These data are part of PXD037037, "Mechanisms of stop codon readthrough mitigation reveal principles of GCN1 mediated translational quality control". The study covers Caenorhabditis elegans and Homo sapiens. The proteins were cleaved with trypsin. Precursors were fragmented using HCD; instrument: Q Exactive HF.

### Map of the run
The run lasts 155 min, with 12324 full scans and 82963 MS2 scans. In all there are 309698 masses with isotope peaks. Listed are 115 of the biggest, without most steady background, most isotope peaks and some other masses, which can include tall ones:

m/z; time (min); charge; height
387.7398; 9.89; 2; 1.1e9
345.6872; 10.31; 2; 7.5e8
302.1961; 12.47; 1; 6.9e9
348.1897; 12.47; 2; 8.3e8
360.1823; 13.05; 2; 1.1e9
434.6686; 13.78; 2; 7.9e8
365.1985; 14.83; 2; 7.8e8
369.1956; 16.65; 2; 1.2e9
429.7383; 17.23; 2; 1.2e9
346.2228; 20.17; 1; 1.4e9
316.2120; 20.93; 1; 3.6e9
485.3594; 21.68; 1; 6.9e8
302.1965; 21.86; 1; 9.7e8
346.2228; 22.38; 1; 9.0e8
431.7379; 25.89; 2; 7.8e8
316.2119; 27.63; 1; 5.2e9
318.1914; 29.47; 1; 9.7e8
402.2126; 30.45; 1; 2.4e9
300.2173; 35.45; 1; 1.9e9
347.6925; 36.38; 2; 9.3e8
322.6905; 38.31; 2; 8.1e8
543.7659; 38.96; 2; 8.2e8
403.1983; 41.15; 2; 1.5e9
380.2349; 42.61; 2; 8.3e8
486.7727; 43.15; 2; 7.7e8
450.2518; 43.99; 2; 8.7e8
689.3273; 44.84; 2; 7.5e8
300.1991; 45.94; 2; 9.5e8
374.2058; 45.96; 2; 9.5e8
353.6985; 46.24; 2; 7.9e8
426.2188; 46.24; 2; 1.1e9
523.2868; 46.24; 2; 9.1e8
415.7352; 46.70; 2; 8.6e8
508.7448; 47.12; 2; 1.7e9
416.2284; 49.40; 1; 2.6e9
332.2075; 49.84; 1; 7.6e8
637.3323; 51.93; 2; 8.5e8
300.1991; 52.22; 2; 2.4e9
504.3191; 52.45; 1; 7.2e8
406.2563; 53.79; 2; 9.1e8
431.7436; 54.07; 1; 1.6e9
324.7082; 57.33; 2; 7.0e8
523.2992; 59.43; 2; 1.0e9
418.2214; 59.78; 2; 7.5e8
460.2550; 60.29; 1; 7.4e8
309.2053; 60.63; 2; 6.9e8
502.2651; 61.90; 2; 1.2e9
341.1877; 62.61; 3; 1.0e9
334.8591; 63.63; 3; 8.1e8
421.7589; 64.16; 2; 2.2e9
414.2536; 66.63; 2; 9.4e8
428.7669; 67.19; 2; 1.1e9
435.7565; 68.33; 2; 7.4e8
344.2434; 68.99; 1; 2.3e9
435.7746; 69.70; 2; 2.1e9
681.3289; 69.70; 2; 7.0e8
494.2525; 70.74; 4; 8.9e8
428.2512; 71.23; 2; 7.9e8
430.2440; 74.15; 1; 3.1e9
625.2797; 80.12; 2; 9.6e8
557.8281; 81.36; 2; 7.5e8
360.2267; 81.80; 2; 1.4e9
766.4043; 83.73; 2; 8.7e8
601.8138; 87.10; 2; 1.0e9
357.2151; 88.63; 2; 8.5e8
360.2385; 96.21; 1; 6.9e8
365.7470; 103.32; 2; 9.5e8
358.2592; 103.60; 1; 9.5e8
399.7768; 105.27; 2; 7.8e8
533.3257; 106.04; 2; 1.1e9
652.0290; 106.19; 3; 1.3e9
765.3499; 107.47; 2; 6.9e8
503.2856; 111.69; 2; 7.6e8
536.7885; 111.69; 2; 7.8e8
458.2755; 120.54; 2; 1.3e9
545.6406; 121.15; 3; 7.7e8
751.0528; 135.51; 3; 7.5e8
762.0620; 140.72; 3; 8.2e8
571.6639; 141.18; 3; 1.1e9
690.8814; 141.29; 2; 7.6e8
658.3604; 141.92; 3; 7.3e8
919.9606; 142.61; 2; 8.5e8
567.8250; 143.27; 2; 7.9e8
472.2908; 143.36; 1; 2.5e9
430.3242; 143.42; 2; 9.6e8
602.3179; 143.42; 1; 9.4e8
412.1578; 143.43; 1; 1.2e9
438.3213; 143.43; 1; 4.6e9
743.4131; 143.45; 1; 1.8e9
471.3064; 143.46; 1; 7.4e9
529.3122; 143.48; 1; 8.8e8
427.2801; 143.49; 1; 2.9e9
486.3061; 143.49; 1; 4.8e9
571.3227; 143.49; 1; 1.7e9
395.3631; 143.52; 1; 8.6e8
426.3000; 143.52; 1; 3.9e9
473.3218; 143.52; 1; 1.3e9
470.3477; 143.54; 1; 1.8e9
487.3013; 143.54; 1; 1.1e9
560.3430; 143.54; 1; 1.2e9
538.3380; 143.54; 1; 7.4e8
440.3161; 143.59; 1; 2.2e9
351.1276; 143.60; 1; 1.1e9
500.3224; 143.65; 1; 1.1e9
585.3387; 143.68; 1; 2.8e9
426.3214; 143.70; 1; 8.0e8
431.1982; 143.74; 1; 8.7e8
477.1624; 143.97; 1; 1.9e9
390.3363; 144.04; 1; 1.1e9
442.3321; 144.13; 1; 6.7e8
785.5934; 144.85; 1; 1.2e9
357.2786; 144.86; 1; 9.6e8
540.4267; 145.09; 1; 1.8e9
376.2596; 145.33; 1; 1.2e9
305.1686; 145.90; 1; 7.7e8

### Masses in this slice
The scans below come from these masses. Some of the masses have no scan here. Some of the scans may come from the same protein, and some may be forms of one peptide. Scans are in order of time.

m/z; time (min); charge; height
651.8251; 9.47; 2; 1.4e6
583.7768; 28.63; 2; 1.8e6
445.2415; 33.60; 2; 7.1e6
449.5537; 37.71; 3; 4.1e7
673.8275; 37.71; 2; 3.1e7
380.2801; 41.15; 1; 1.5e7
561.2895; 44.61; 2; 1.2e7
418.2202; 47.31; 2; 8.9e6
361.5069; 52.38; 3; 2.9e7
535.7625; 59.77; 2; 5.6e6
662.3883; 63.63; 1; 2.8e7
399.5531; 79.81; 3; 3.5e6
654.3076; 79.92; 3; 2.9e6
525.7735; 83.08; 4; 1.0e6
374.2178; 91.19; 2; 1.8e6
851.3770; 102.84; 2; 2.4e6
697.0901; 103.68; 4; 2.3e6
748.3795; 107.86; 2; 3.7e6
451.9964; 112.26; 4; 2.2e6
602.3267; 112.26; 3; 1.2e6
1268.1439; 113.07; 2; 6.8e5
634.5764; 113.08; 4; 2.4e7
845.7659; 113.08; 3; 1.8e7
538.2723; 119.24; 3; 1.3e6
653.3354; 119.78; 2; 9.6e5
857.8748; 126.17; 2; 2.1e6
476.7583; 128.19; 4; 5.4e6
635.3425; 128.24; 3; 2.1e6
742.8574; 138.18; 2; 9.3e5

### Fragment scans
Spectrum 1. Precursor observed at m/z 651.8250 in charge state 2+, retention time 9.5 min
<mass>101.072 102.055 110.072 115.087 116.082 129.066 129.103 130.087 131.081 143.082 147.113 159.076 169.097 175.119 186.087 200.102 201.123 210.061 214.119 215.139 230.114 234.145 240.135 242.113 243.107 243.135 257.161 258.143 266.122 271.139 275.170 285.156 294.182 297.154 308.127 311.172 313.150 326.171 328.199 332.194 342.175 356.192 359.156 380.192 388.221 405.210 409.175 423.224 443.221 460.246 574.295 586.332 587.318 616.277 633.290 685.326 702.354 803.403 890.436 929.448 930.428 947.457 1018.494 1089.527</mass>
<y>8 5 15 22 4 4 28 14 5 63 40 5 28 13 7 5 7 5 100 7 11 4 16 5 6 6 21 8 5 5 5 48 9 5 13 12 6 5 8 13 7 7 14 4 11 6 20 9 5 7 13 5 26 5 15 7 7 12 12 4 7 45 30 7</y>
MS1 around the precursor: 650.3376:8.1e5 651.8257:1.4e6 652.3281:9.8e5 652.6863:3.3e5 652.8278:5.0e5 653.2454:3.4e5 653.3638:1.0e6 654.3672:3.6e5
Ions assigned:
y1 +K 147.11
y2 +Q 275.17
y3 +G 332.19
y4 +Q 460.25
y5 +N 574.30
y6 +Q 702.35
y7 +T 803.40
y8 +S 890.44
y9 +G 947.46
y10 +A 1018.49
y11 +A 1089.53
b2 +AA 143.08
b3 +A 214.12
b4 +A 285.16
b5 +A 356.19
y1-H2O 129.10
y1-NH3 130.09
y2-H2O 257.16
y2-NH3 258.14
y4-NH3 443.22
y6-NH3 685.33
y9-H2O 929.45
y9-NH3 930.43
a2 115.09
a5 328.20
internal-AG 129.07
internal-QG 186.09
internal-AAG 200.10
internal-TQ 230.11
internal-QN 243.11
internal-AAAG 271.14
immonium Q 101.07
Potential peptides:
- AAAAAGSTQNQGQK, probability 99%

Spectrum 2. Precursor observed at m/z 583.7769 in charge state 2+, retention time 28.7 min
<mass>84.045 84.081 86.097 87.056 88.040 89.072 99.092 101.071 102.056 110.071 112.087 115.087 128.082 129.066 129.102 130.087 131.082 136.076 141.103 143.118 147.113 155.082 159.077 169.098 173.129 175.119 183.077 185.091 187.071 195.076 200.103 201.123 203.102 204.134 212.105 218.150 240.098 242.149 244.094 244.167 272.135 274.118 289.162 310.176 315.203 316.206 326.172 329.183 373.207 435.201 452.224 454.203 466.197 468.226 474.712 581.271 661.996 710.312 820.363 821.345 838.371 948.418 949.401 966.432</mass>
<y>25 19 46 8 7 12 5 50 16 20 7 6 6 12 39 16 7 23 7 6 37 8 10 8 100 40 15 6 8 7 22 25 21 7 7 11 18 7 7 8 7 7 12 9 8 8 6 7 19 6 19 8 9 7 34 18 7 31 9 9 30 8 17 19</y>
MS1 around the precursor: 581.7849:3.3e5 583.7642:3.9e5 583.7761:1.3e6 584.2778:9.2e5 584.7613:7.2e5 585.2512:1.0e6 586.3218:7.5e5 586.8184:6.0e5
Ions assigned:
y1 +R 175.12
y2 +N 289.16
y3 +Y 452.22
y4 +E 581.27
y5 +E 710.31
y6 +Q 838.37
y7 +Q 966.43
b2 +SL 201.12
b3 +Q 329.18
y2-NH3 272.14
y3-NH3 435.20
y6-H2O 820.36
y6-NH3 821.35
y7-H2O 948.42
y7-NH3 949.40
y7-H2O^2+ 474.71
a2 173.13
internal-LQ 242.15
immonium E-H2O 84.05
immonium L/I 86.10
immonium N 87.06
immonium Q 101.07
immonium E 102.06
immonium R-NH3 112.09
immonium Y 136.08
Potential peptides:
- SLQQEEYNR, probability 99%

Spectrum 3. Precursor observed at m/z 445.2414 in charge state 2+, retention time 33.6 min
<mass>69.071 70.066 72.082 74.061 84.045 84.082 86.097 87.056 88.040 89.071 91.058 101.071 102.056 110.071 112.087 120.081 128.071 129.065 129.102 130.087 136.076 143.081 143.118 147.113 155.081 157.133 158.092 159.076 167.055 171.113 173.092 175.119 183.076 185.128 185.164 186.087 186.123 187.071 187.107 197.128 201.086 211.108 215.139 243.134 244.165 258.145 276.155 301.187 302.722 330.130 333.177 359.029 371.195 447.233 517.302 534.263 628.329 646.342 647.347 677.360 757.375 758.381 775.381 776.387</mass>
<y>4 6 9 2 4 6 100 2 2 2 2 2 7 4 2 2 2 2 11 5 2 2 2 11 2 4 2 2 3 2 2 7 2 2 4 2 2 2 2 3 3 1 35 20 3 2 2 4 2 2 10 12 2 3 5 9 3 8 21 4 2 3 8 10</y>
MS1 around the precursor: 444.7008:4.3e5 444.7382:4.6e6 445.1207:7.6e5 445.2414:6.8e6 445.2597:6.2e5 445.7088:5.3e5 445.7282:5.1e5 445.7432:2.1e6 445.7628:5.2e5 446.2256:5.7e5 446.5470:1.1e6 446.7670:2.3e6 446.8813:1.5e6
Ions assigned:
y1 +R 175.12
y4 +NTG 447.23
y5 +S 534.26
y6 +L 647.35
y7 +E 776.39
b2 +IE 243.13
y1-NH3 158.09
y7-H2O 758.38
a2 215.14
internal-TG 159.08
immonium T 74.06
immonium E-H2O 84.05
immonium L/I 86.10
immonium N 87.06
immonium E 102.06
immonium R-NH3 112.09
Potential peptides:
- IELSNTGR, probability 98%

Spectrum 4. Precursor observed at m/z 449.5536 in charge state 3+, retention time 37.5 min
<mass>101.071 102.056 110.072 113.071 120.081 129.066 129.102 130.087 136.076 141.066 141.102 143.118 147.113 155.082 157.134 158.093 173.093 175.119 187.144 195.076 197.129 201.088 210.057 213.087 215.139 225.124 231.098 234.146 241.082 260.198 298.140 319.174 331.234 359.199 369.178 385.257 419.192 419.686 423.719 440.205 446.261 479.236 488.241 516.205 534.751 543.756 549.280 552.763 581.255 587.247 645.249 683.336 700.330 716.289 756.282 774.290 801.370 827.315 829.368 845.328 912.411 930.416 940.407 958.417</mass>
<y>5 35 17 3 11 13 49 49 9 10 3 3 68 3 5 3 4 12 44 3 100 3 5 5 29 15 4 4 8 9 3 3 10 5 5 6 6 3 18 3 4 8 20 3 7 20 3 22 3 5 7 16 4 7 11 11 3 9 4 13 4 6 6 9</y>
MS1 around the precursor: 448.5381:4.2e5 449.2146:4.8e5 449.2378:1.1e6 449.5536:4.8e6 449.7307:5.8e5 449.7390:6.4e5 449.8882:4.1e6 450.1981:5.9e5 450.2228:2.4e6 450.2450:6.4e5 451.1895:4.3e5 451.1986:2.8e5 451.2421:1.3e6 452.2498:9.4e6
Ions assigned:
y1 +K 147.11
y2 +L 260.20
y3 +A 331.23
y4 +D 446.26
y6^2+ +RD 359.20
y7^2+ +E 423.72
y8^2+ +E 488.24
y9^2+ +E 552.76
y1-H2O 129.10
y1-NH3 130.09
y8-H2O^2+ 479.24
y9-H2O^2+ 543.76
b2-H2O 225.12
a1 102.06
a2 215.14
internal-ERDD 516.21
Potential peptides:
- ELEEERDDALK, probability 99%

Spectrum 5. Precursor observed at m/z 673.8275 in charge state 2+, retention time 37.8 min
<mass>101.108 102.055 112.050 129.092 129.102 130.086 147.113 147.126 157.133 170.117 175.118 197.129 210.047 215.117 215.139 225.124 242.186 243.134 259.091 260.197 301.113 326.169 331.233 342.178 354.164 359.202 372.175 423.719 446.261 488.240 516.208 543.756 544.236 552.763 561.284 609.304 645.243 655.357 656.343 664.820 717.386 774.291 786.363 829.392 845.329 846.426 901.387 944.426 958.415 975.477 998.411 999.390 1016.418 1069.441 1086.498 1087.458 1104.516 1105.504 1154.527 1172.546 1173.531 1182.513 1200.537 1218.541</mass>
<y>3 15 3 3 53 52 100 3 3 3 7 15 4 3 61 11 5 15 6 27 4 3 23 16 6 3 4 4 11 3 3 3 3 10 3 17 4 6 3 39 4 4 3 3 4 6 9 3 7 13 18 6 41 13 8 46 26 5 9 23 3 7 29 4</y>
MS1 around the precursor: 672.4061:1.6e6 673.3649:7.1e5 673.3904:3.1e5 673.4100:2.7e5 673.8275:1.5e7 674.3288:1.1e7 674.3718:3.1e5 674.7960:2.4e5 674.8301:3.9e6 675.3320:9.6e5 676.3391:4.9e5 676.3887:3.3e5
Same neutral mass as scan 4, at another charge and at about the same time. Recurring here: scan 4's y1, y2, y3, y4, y6^2+, y7^2+, y8^2+ and y9^2+.
Ions assigned:
y1 +K 147.11
y2 +L 260.20
y3 +A 331.23
y4 +D 446.26
y5 +D 561.28
y6 +R 717.39
y6^2+ 359.20
y7 +E 846.43
y7^2+ 423.72
y8 +E 975.48
y8^2+ 488.24
y9 +E 1104.52
y9^2+ 552.76
y10^2+ +L 609.30
b2 +EL 243.13
b3 +E 372.18
b6 +EER 786.36
b7 +D 901.39
b8 +D 1016.42
b9 +A 1087.46
b9^2+ 544.24
b10 +L 1200.54
y1-H2O 129.10
y1-NH3 130.09
y2-H2O 242.19
y9-H2O 1086.50
y9-H2O^2+ 543.76
b2-H2O 225.12
b3-H2O 354.16
b8-H2O 998.41
b8-NH3 999.39
b9-H2O 1069.44
b10-H2O 1182.51
a1 102.06
a2 215.14
a10 1172.55
parent-H2O^2+ 664.82
internal-EE 259.09
internal-ERDD 516.21
immonium K 101.11
Potential peptides:
- ELEEERDDALK, probability 99%

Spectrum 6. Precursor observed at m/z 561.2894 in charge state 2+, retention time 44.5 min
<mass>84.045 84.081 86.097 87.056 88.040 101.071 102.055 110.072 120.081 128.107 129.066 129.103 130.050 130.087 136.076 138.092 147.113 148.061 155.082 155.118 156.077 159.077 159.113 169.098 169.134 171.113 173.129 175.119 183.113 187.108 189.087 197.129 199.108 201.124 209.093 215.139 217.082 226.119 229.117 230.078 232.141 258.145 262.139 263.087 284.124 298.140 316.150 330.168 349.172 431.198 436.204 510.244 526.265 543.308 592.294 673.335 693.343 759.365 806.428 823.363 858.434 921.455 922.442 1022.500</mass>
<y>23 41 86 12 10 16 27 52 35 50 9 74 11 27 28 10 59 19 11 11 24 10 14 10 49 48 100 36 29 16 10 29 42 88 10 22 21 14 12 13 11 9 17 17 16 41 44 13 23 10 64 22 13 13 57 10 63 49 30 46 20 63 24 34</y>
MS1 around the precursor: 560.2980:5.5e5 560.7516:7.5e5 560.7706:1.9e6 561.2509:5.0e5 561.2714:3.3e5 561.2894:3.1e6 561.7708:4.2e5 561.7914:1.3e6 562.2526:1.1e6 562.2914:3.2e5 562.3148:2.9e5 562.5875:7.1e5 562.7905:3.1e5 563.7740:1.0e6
Ions assigned:
y1 +K 147.11
y2 +D 262.14
y3 +S 349.17
y4 +S 436.20
y6 +GV 592.29
y7 +T 693.34
y8 +L 806.43
y9 +D 921.46
y10 +T 1022.50
b2 +VT 201.12
b3 +D 316.15
y1-H2O 129.10
y1-NH3 130.09
b2-H2O 183.11
b3-H2O 298.14
a2 173.13
internal-TG 159.08
internal-VS-CO 159.11
internal-VS-H2O 169.10
internal-VS 187.11
internal-TD-CO 189.09
internal-LT-H2O 197.13
internal-LT 215.14
internal-TD 217.08
internal-DL 229.12
internal-TGV 258.15
internal-TDL 330.17
immonium K-NH3 84.08
immonium L/I 86.10
immonium D 88.04
Potential peptides:
- VTDLTGVSSDK, probability 99%

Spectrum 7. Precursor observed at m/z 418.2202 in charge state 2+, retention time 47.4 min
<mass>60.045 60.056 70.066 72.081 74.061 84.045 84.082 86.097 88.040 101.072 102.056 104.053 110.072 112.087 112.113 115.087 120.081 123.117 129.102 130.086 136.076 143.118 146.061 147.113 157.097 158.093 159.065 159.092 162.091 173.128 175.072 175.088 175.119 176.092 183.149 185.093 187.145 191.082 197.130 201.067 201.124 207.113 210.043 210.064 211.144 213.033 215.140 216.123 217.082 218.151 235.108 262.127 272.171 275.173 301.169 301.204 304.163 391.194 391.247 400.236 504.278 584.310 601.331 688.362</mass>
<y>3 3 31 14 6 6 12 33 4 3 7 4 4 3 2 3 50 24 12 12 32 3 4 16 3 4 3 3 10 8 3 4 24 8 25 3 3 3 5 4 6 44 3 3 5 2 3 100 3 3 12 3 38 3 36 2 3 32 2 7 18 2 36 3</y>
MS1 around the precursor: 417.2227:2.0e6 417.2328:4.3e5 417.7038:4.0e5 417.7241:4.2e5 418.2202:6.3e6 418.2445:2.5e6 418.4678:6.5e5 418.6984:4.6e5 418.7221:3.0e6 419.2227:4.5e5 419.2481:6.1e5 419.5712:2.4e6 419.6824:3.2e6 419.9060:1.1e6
Ions assigned:
y1 +R 175.12
y2 +E 304.16
y3 +S 391.19
y4 +I 504.28
y5 +P 601.33
y5^2+ 301.17
y6 +S 688.36
b2 +FS 235.11
y1-NH3 158.09
y5-NH3 584.31
a2 207.11
internal-SP-CO 157.10
internal-IS-CO 173.13
internal-PI-CO 183.15
internal-SP 185.09
internal-IS 201.12
internal-PI 211.14
internal-SE 217.08
immonium S 60.05
immonium P 70.07
immonium E-H2O 84.05
immonium L/I 86.10
immonium E 102.06
immonium R-NH3 112.09
immonium F 120.08
Potential peptides:
- FSPISER, probability 99%

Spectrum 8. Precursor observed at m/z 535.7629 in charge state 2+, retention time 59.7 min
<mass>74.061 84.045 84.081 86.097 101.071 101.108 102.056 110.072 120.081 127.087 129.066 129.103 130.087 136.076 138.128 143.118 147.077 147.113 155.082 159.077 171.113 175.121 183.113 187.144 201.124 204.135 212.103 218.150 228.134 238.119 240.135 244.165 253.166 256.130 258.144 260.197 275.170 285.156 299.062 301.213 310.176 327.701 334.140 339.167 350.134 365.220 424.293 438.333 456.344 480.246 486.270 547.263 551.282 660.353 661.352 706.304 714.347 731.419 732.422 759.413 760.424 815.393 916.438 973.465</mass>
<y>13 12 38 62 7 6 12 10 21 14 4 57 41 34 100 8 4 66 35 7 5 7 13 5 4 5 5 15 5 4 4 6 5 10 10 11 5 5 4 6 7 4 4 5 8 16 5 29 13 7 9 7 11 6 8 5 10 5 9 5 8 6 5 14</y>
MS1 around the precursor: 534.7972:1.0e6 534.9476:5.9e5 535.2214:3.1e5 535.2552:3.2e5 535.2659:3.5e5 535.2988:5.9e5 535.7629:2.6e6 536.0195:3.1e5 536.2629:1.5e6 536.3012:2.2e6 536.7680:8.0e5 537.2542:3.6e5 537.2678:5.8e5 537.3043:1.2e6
Ions assigned:
y1 +K 147.11
y2 +A 218.15
y3 +F 365.22
y4 +D 480.25
y5 +A 551.28
y6 +Y 714.35
y7 +T 815.39
y8 +T 916.44
y9 +G 973.47
b2 +PG 155.08
b3 +T 256.13
b7 706.30
y1-H2O 129.10
y1-NH3 130.09
y2-NH3 201.12
b3-H2O 238.12
b4-H2O 339.17
a2 127.09
a3 228.13
internal-ADF 334.14
internal-YAD 350.13
immonium T 74.06
immonium K-NH3 84.08
immonium K 101.11
immonium F 120.08
immonium Y 136.08
Potential peptides:
- PGTTYADFAK, probability 99%

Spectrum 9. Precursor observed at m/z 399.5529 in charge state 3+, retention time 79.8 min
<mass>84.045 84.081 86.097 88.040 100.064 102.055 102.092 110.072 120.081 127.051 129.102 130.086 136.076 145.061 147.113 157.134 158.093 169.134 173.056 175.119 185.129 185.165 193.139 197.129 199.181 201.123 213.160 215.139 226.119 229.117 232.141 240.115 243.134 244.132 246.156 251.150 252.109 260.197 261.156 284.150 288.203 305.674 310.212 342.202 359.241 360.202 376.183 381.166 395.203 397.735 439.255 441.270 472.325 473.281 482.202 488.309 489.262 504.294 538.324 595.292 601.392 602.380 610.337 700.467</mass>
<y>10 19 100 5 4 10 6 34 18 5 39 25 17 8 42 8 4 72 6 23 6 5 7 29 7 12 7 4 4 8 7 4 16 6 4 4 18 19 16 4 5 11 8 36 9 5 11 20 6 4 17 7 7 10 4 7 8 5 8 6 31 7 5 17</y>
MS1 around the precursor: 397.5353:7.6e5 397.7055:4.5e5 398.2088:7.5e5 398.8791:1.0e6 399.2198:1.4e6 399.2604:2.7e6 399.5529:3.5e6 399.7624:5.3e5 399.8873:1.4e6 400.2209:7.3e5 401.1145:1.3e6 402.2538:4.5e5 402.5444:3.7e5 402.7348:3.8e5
Ions assigned:
y1 +K 147.11
y2 +N 261.16
y3 +D 376.18
y4 +I 489.26
b2 +HN 252.11
b5 +FPV 595.29
y1-H2O 129.10
y1-NH3 130.09
y2-NH3 244.13
b3-H2O 381.17
internal-PVL 310.21
internal-LID 342.20
internal-VLID 441.27
internal-PVLID 538.32
immonium K-NH3 84.08
immonium L/I 86.10
immonium D 88.04
immonium H 110.07
immonium F 120.08
Potential peptides:
- HNFPVLIDNK, probability 99%

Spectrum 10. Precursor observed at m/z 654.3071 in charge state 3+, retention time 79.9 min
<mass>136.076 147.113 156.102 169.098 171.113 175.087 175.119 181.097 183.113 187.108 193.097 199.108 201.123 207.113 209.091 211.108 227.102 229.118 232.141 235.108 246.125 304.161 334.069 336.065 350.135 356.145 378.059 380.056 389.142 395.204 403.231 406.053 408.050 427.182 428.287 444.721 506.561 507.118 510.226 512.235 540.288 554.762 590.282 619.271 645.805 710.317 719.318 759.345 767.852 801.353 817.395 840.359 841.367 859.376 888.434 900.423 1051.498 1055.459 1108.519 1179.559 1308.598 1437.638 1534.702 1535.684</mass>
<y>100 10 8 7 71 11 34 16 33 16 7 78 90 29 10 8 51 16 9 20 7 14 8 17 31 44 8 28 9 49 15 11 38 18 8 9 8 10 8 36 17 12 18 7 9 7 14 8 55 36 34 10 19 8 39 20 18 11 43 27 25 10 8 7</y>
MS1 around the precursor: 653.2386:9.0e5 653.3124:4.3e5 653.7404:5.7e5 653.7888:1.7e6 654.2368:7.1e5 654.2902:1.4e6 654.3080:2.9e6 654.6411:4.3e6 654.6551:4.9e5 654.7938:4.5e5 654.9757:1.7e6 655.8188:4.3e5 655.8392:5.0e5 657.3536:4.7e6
Ions assigned:
y1 +R 175.12
y2 +E 304.16
y3 +V 403.23
y4 +H 540.29
y6 +YN 817.40
y7 +A 888.43
y7^2+ 444.72
y8 +Y 1051.50
y9 +G 1108.52
y9^2+ 554.76
y10 +A 1179.56
y10^2+ 590.28
y11 +E 1308.60
y12 +E 1437.64
y12^2+ 719.32
y13 +P 1534.70
y13^2+ 767.85
b2 +EV 229.12
y12-H2O^2+ 710.32
y13-NH3^2+ 759.35
b2-H2O 211.11
b10-H2O 1055.46
a2 201.12
internal-PT-CO 171.11
internal-PT-H2O 181.10
internal-PT 199.11
internal-YA-CO 207.11
internal-PE-H2O 209.09
internal-PE 227.10
internal-YA 235.11
internal-PEE 356.15
internal-PEEA 427.18
immonium Y 136.08
Potential peptides:
- EVPTPEEAGYAYNHVER, probability 99%

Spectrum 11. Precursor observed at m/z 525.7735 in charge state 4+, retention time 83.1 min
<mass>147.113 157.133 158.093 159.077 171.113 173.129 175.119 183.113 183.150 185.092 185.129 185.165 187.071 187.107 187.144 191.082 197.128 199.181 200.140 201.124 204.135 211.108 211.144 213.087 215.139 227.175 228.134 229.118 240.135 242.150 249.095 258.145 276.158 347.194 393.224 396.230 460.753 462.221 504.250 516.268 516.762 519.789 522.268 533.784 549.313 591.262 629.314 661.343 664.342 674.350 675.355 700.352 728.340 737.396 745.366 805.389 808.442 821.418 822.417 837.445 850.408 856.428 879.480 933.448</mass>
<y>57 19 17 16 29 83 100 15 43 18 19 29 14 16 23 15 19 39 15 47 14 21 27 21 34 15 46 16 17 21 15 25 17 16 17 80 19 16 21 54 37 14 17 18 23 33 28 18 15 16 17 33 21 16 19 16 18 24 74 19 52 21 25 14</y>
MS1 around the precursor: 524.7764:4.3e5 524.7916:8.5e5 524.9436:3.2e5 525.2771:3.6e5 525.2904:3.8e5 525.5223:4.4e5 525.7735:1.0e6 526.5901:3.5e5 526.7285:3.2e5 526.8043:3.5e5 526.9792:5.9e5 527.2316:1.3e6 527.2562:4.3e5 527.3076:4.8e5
Ions assigned:
y1 +K 147.11
y2 +E 276.16
y3 +A 347.19
y4 +D 462.22
y5 +E 591.26
y7 +TI 805.39
b7 728.34
b8 +K 856.43
b10^2+ +PI 533.78
y2-H2O 258.15
Potential peptides:
- GVRDENGKPIVETIEDAEK selected as M+1, probability 90%

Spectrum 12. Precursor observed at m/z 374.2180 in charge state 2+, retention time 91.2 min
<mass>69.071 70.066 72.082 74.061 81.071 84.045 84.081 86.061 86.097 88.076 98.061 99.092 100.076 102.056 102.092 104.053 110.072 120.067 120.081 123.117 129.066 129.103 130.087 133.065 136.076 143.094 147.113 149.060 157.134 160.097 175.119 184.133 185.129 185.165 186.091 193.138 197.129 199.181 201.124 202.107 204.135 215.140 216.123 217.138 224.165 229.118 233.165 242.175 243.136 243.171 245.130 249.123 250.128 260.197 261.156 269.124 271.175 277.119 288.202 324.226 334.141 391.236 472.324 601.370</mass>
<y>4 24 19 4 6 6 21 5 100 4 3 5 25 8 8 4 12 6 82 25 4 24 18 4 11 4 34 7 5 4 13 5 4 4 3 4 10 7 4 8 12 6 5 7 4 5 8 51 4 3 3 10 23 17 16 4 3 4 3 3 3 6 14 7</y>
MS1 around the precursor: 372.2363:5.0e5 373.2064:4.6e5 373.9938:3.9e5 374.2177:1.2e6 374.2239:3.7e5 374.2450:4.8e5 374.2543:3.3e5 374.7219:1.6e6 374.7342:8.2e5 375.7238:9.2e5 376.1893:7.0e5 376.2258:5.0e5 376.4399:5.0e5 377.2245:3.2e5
Ions assigned: none
Potential peptides: unknown

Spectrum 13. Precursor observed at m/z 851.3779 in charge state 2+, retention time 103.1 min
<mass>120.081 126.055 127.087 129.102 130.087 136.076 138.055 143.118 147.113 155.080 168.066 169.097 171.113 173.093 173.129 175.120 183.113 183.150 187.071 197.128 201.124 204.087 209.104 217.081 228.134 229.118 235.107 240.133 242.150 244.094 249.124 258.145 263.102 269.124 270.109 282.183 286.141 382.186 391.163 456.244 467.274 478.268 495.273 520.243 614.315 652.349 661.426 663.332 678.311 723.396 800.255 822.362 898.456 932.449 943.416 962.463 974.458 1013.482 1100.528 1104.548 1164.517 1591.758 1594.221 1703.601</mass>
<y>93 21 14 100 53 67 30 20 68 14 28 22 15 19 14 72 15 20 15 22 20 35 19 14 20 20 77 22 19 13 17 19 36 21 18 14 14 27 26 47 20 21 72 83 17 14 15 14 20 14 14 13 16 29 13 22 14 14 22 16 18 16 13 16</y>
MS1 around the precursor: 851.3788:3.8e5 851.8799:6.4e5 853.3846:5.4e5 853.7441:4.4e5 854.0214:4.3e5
Ions assigned:
y1 +K 147.11
y4 +PM(+15.99)E 520.24
y6 +GT 678.31
y9 +GNL 962.46
y11 +SD 1164.52
b2 +DF 263.10
b3 +Q 391.16
y1-H2O 129.10
y1-NH3 130.09
y2-H2O 258.15
y4-CH4SO 456.24
y6-CH4SO 614.32
y9-CH4SO 898.46
y11-CH4SO 1100.53
a2 235.11
immonium F 120.08
Potential peptides:
- DFQFSDGNLGTPM(+15.99)EK, probability 99%

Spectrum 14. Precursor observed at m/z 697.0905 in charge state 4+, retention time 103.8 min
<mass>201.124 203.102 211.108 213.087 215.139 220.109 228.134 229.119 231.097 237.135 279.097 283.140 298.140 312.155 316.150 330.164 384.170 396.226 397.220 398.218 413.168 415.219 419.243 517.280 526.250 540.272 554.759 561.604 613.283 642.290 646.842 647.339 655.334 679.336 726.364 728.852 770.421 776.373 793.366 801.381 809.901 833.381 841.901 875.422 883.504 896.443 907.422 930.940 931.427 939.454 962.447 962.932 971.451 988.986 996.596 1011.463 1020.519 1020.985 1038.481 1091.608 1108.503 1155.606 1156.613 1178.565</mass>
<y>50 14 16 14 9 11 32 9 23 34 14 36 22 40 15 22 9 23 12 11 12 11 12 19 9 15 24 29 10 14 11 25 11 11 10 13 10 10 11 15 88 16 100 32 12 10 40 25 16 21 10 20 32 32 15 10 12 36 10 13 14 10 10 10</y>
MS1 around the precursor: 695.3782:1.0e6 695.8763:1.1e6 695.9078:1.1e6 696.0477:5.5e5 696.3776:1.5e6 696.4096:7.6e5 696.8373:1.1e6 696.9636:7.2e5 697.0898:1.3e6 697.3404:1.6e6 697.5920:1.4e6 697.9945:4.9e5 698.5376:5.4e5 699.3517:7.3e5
Ions assigned:
y10^2+ 655.33
y11^2+ +M(+15.99) 728.85
y13^2+ +PE 841.90
y13^3+ 561.60
y14^2+ +M 907.42
y15^2+ +Q 971.45
y16^2+ +V 1020.99
y19^2+ +DSI 1178.57
b2 +VT 201.12
b3 +E 330.16
y13-CH4SO^2+ 809.90
y13-NH3^2+ 833.38
y14-CH4SO^2+ 875.42
y15-CH4SO^2+ 939.45
y15-H2O^2+ 962.45
y15-NH3^2+ 962.93
y16-CH4SO^2+ 988.99
b3-H2O 312.16
b5-H2O 526.25
b6-H2O 613.28
b7-H2O 726.36
internal-DSI-H2O 298.14
internal-DSI 316.15
internal-VDSI 415.22
Potential peptides:
- VTEVDSIVQMPEM(+15.99)NHQEVEELRR selected as M+1, probability 90%

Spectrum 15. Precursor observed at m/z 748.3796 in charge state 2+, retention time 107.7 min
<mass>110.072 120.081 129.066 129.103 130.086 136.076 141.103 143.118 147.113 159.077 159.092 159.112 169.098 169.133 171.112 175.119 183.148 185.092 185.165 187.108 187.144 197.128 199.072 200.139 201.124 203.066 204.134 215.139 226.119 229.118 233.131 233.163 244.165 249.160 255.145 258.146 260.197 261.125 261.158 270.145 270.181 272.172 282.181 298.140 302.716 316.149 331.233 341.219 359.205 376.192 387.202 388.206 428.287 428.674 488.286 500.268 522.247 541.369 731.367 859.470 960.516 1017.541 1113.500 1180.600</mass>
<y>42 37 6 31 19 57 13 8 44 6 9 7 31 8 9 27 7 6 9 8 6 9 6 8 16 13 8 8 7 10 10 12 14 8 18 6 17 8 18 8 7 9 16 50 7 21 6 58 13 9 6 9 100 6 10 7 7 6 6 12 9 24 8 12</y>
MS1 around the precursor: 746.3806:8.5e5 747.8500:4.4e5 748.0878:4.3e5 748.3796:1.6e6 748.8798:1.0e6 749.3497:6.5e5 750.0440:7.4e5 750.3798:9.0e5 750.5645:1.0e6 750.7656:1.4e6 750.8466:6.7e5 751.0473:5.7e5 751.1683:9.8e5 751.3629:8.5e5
Ions assigned:
y1 +K 147.11
y2 +I 260.20
y3 +A 331.23
y4 +P 428.29
y5 +I 541.37
y8 +GC(+57.02)T 859.47
y9 +T 960.52
y10 +G 1017.54
y11 +Y 1180.60
b2 +DS 203.07
b3 +I 316.15
y1-H2O 129.10
y1-NH3 130.09
y10-H2O^2+ 500.27
b3-H2O 298.14
internal-IPA 282.18
immonium Y 136.08
Potential peptides:
- DSIYGTGC(+57.02)TIPAIK, probability 99%

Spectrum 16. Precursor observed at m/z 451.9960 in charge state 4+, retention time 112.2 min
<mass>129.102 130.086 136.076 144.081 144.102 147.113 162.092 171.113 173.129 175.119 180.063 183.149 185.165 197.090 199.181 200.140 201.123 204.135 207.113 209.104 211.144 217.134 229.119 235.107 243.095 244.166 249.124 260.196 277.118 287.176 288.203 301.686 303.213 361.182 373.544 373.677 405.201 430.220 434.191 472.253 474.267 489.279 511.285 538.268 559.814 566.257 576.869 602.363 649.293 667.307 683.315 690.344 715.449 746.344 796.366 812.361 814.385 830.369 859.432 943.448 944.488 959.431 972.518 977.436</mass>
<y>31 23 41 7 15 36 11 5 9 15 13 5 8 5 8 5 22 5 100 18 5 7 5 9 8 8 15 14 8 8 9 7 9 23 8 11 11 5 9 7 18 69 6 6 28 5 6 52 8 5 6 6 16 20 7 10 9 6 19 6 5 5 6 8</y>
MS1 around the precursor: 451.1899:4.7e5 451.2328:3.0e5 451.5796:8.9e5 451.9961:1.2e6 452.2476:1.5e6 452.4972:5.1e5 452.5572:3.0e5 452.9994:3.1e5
Ions assigned:
y1 +K 147.11
y2 +R 303.21
y4 +GE 489.28
y5 +L 602.36
y5^2+ 301.69
y6 +L 715.45
b2 +FE 277.12
b7 814.39
b8 +Y 977.44
y1-H2O 129.10
y1-NH3 130.09
y4-NH3 472.25
b7-H2O 796.37
b8-H2O 959.43
a2 249.12
immonium Y 136.08
Potential peptides:
- FEDIHATYLLLGERK, probability 99%

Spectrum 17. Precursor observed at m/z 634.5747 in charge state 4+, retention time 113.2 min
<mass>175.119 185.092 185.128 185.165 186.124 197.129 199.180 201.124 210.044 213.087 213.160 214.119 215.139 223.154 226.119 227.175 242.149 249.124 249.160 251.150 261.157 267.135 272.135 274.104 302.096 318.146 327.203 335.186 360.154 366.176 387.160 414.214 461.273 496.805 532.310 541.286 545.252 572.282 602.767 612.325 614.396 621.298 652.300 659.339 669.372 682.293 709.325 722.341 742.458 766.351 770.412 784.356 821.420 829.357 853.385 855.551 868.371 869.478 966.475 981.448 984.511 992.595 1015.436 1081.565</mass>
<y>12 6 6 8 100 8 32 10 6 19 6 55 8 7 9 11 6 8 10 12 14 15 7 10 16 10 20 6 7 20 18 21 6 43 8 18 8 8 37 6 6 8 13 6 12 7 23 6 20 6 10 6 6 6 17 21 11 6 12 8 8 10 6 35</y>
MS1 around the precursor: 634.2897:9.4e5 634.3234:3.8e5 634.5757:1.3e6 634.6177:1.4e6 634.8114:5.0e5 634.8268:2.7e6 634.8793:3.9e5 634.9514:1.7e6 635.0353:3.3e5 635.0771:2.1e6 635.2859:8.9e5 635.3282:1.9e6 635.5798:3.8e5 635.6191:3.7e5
Ions assigned:
y2 +NK 261.16
y4 +TV 461.27
y5 +A 532.31
y6 +H 669.37
y6^2+ 335.19
y7 +T 770.41
y8 +V 869.48
y9 +D 984.51
y10 +P 1081.57
y10^2+ 541.29
b2 +NV 214.12
b3 +I 327.20
a2 186.12
internal-FPD 360.15
internal-PDVTHA 621.30
Potential peptides:
- NVIIWGNHSGTQFPDVTHATVNK, probability 90%

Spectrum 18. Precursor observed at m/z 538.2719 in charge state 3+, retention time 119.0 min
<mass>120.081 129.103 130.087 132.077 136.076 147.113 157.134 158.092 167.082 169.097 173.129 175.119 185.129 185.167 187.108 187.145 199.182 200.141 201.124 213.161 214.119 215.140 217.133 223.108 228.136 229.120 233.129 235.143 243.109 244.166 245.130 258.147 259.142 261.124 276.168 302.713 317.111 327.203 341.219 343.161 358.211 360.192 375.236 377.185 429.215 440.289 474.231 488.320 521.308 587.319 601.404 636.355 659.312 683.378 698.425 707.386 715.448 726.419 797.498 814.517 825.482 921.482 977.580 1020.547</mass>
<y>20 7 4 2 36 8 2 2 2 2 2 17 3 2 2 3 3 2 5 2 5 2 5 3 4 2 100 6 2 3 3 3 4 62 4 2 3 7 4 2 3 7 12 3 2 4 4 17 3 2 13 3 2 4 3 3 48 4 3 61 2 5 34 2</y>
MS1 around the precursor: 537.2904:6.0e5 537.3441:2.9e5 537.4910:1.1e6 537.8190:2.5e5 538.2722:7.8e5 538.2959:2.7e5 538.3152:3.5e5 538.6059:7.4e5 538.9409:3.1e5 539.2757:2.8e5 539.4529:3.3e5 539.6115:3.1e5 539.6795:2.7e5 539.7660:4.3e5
Ions assigned:
y1 +K 147.11
y6 707.39
y8 +DV 921.48
y9 +V 1020.55
y1-H2O 129.10
y1-NH3 130.09
y3-NH3^2+ 217.13
a2 223.11
immonium F 120.08
immonium Y 136.08
Potential peptides:
- YSNDLVDVADAFRK, probability 90%

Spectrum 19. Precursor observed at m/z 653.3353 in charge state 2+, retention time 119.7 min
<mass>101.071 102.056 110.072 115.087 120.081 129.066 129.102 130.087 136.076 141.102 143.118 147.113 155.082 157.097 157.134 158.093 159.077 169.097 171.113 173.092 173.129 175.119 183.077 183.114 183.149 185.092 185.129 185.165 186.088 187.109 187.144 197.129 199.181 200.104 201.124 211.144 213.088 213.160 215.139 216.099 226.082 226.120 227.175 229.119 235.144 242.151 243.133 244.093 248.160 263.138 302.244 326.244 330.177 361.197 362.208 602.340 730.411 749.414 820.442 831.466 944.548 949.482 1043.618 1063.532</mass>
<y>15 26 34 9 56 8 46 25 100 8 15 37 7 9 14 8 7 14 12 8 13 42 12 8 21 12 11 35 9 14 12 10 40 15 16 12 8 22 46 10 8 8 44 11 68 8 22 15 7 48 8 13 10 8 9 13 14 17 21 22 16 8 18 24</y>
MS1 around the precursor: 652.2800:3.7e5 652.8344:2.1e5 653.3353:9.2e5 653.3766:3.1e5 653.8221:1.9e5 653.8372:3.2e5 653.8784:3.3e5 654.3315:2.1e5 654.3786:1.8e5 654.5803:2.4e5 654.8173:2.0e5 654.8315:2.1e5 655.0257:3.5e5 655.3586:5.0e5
Ions assigned:
y1 +R 175.12
y2 +W 361.20
y4 +LQ 602.34
y5 +F 749.41
y6 +A 820.44
y7 +E 949.48
y8 +N 1063.53
b2 +LE 243.13
y1-NH3 158.09
a2 215.14
immonium Q 101.07
immonium E 102.06
immonium F 120.08
Potential peptides:
- LENEAFLQWR, probability 99%

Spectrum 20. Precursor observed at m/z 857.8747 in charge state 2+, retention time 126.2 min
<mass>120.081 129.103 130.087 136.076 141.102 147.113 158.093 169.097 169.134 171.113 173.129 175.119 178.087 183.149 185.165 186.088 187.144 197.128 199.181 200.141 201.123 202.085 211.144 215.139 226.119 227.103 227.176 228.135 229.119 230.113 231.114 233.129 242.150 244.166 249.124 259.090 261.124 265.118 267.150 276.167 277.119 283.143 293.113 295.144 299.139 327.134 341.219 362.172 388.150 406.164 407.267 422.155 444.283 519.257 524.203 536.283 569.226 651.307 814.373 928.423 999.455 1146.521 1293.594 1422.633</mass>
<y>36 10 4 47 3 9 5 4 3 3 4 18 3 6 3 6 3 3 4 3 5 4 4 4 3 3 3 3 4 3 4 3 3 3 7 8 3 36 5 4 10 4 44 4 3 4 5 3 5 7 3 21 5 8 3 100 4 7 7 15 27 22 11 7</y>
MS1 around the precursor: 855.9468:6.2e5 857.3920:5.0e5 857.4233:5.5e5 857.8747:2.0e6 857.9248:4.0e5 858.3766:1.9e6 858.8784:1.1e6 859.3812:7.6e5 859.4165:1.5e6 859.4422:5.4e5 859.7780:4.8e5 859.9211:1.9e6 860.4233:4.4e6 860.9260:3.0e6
Ions assigned:
y1 +R 175.12
y2 +T 276.17
y4 +PY 536.28
y5 +D 651.31
y6 +Y 814.37
y7 +N 928.42
y8 +A 999.46
y9 +F 1146.52
y10 +F 1293.59
y11 +E 1422.63
b2 +YE 293.11
b3 +E 422.16
b4 +F 569.23
y1-NH3 158.09
y4-NH3 519.26
a2 265.12
internal-AN 186.09
internal-PY-CO 233.13
internal-EF-CO 249.12
internal-EE 259.09
internal-PY 261.12
internal-FF-CO 267.15
internal-EF 277.12
internal-FF 295.14
internal-PYT 362.17
internal-EEF-H2O 388.15
internal-EEF 406.16
immonium F 120.08
immonium Y 136.08
Potential peptides:
- YEEFFANYDPYTR, probability 99%

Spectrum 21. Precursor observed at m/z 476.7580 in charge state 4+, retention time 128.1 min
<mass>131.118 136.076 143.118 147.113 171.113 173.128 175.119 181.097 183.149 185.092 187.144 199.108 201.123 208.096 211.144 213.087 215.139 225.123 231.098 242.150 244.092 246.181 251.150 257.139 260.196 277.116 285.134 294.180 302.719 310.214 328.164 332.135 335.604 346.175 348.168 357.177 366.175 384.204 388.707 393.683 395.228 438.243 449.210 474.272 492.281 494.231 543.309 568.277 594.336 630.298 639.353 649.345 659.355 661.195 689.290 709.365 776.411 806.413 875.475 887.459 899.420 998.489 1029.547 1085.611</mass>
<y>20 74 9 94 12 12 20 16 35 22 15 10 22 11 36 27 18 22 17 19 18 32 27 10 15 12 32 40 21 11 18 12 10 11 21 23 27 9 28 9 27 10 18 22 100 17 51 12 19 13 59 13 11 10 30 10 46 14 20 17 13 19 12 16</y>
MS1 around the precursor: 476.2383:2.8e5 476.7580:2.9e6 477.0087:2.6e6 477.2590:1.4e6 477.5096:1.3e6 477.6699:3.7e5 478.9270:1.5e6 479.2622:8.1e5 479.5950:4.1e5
Ions assigned:
y1 +K 147.11
y2 +F 294.18
y3 +T 395.23
y4 +P 492.28
y5 +F 639.35
y6 +H 776.41
y6^2+ 388.71
y7 +V 875.48
y7^2+ 438.24
y9 +PL 1085.61
y9^2+ 543.31
y11^2+ +PD 649.35
b2 +LQ 242.15
b3 +D 357.18
b9 1029.55
y4-H2O 474.27
y12-NH3^2+ 709.37
y15-NH3^2+ 887.46
b2-NH3 225.12
b8-NH3 899.42
internal-PT-CO 171.11
internal-PT-H2O 181.10
internal-PL-CO 183.15
internal-PD-CO 185.09
internal-PT 199.11
internal-PL 211.14
internal-PD 213.09
internal-QD 244.09
internal-IH 251.15
internal-HF-CO 257.14
internal-HF 285.13
internal-PLV 310.21
internal-FPT-H2O 328.16
internal-FPT 346.18
internal-DIH 366.18
internal-VHF 384.20
internal-PLVHF 594.34
Potential peptides:
- LQDIHPDPLVHFPTFK, probability 99%

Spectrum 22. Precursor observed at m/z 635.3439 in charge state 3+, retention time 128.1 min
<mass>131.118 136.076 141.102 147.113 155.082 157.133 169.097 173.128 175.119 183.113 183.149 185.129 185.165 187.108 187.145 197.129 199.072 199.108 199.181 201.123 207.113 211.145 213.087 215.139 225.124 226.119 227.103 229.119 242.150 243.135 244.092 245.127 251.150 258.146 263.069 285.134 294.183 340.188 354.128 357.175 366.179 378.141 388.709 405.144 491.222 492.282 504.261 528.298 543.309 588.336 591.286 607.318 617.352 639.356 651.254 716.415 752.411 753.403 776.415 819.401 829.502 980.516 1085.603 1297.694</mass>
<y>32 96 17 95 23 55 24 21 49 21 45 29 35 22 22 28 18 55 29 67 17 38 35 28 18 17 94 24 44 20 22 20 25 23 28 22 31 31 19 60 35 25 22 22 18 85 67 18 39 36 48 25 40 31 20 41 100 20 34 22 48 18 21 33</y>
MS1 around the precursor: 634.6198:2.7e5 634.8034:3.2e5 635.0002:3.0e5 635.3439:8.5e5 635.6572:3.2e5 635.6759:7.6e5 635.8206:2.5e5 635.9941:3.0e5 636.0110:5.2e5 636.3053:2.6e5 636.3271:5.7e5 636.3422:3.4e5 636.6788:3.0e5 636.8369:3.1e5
The same neutral mass as scan 21, at another charge and at about the same time. Shared peaks include scan 21's y1, y2, y4, y5, y6, y6^2+, y9 and y9^2+.
Ions assigned:
y1 +K 147.11
y2 +F 294.18
y4 +PT 492.28
y5 +F 639.36
y6 +H 776.42
y6^2+ 388.71
y9 +PLV 1085.60
y9^2+ 543.31
y11 +PD 1297.69
b2 +LQ 242.15
b3 +D 357.18
b5 +IH 607.32
b7 +PD 819.40
b2-NH3 225.12
internal-DIH 366.18
Potential peptides:
- LQDIHPDPLVHFPTFK, probability 99%

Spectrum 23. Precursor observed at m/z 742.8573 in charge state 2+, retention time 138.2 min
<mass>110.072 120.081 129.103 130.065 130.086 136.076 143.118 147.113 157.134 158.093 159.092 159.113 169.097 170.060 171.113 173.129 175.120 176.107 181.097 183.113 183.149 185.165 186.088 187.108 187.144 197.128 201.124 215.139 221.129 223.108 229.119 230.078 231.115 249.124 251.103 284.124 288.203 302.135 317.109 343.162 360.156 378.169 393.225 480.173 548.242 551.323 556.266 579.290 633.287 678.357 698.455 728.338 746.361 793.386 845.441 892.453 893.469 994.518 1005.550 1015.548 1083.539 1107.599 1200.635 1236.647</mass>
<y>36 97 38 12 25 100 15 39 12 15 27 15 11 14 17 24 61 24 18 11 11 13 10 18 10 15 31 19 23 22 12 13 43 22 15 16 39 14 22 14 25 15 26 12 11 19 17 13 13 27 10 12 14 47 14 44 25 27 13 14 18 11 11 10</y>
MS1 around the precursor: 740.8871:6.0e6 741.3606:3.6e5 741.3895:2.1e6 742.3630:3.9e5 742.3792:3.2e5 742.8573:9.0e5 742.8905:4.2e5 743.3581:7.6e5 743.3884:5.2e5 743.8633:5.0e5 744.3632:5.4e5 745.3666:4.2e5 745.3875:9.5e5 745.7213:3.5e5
Compared with scan 18, the neutral mass is about 128.09 Da lighter. Shifted by that mass: that scan's y6 to 579.29 (y5 here), y8 to 793.39 (y7 here), y9 to 892.45 (y8 here).
Ions assigned:
y1 +R 175.12
y3 +AF 393.23
y5 +AD 579.29
y6 +V 678.36
y7 +D 793.39
y8 +V 892.45
b2 +YS 251.10
b4 +ND 480.17
y1-NH3 158.09
a2 223.11
internal-SND 317.11
internal-NDL 343.16
immonium F 120.08
immonium Y 136.08
Potential peptides:
- YSNDLVDVADAFR, probability 99%

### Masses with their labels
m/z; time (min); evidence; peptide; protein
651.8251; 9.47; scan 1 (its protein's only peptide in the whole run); AAAAAGSTQNQGQK; eif-2bdelta (rests on one peptide)
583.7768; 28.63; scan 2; SLQQEEYNR; aip-1
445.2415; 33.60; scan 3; IELSNTGR; cah-5
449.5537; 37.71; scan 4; ELEEERDDALK; mdh-1
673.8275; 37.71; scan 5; ELEEERDDALK; mdh-1
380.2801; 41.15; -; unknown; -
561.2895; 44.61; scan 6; VTDLTGVSSDK; NADAR domain-containing protein (Q0G828)
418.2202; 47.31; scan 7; FSPISER; cah-5
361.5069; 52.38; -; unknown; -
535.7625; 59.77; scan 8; PGTTYADFAK; W03G11.3
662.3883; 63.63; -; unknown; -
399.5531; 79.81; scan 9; HNFPVLIDNK; NADAR domain-containing protein (Q0G828)
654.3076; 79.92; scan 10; EVPTPEEAGYAYNHVER; mrps-18b
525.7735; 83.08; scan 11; GVRDENGKPIVETIEDAEK selected as M+1; NADAR domain-containing protein (Q0G828)
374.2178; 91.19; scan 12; unknown; -
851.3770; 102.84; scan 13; DFQFSDGNLGTPM(+15.99)EK; sdz-27
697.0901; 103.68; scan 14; VTEVDSIVQMPEM(+15.99)NHQEVEELRR selected as M+1; sdz-27
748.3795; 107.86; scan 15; DSIYGTGC(+57.02)TIPAIK; NADAR domain-containing protein (Q0G828)
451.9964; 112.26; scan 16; FEDIHATYLLLGERK; par-1
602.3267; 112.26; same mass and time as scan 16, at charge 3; FEDIHATYLLLGERK; par-1
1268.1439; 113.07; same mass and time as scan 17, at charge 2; NVIIWGNHSGTQFPDVTHATVNK; mdh-1
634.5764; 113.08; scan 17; NVIIWGNHSGTQFPDVTHATVNK; mdh-1
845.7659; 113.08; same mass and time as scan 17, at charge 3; NVIIWGNHSGTQFPDVTHATVNK; mdh-1
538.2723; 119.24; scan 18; YSNDLVDVADAFRK; pad-2
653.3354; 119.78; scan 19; LENEAFLQWR; C53H9.2
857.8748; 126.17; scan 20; YEEFFANYDPYTR; a variant or close relative of cox-6c
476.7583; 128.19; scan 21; LQDIHPDPLVHFPTFK; mrps-18b
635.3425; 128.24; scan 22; LQDIHPDPLVHFPTFK; mrps-18b
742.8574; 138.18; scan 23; YSNDLVDVADAFR; pad-2

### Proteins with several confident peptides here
- Scans 3 and 7: 2 peptides of Putative carbonic anhydrase 5 (cah-5, Q10462). These scans cover residues 78-85 and 180-186 of its 310 residues.
- Scans 4, 5 and 17: 2 peptides of Malate dehydrogenase, cytoplasmic (mdh-1, Q9UAV5). These scans cover residues 181-203 and 319-329 of its 336 residues.
- Scans 6, 9, 11 and 15: 4 peptides of NADAR domain-containing protein (CELE_F40F8.11, Q0G828). These scans cover residues 242-251, 265-275, 279-297 and 363-376 of its 472 residues.
- Scans 10, 21 and 22: 2 peptides of 28S ribosomal protein S18-2, mitochondrial (mrps-18b, Q22470). These scans cover residues 27-43 and 201-216 of its 238 residues.
- Scans 13 and 14: 2 peptides of SKN-1 Dependent Zygotic transcript (sdz-27, Q93932). These scans cover residues 26-40 and 111-133 of its 206 residues.
- Scans 18 and 23: 2 peptides of GDP-fucose protein O-fucosyltransferase 2 (pad-2, Q8WR51). These scans cover residues 239-252 of its 424 residues.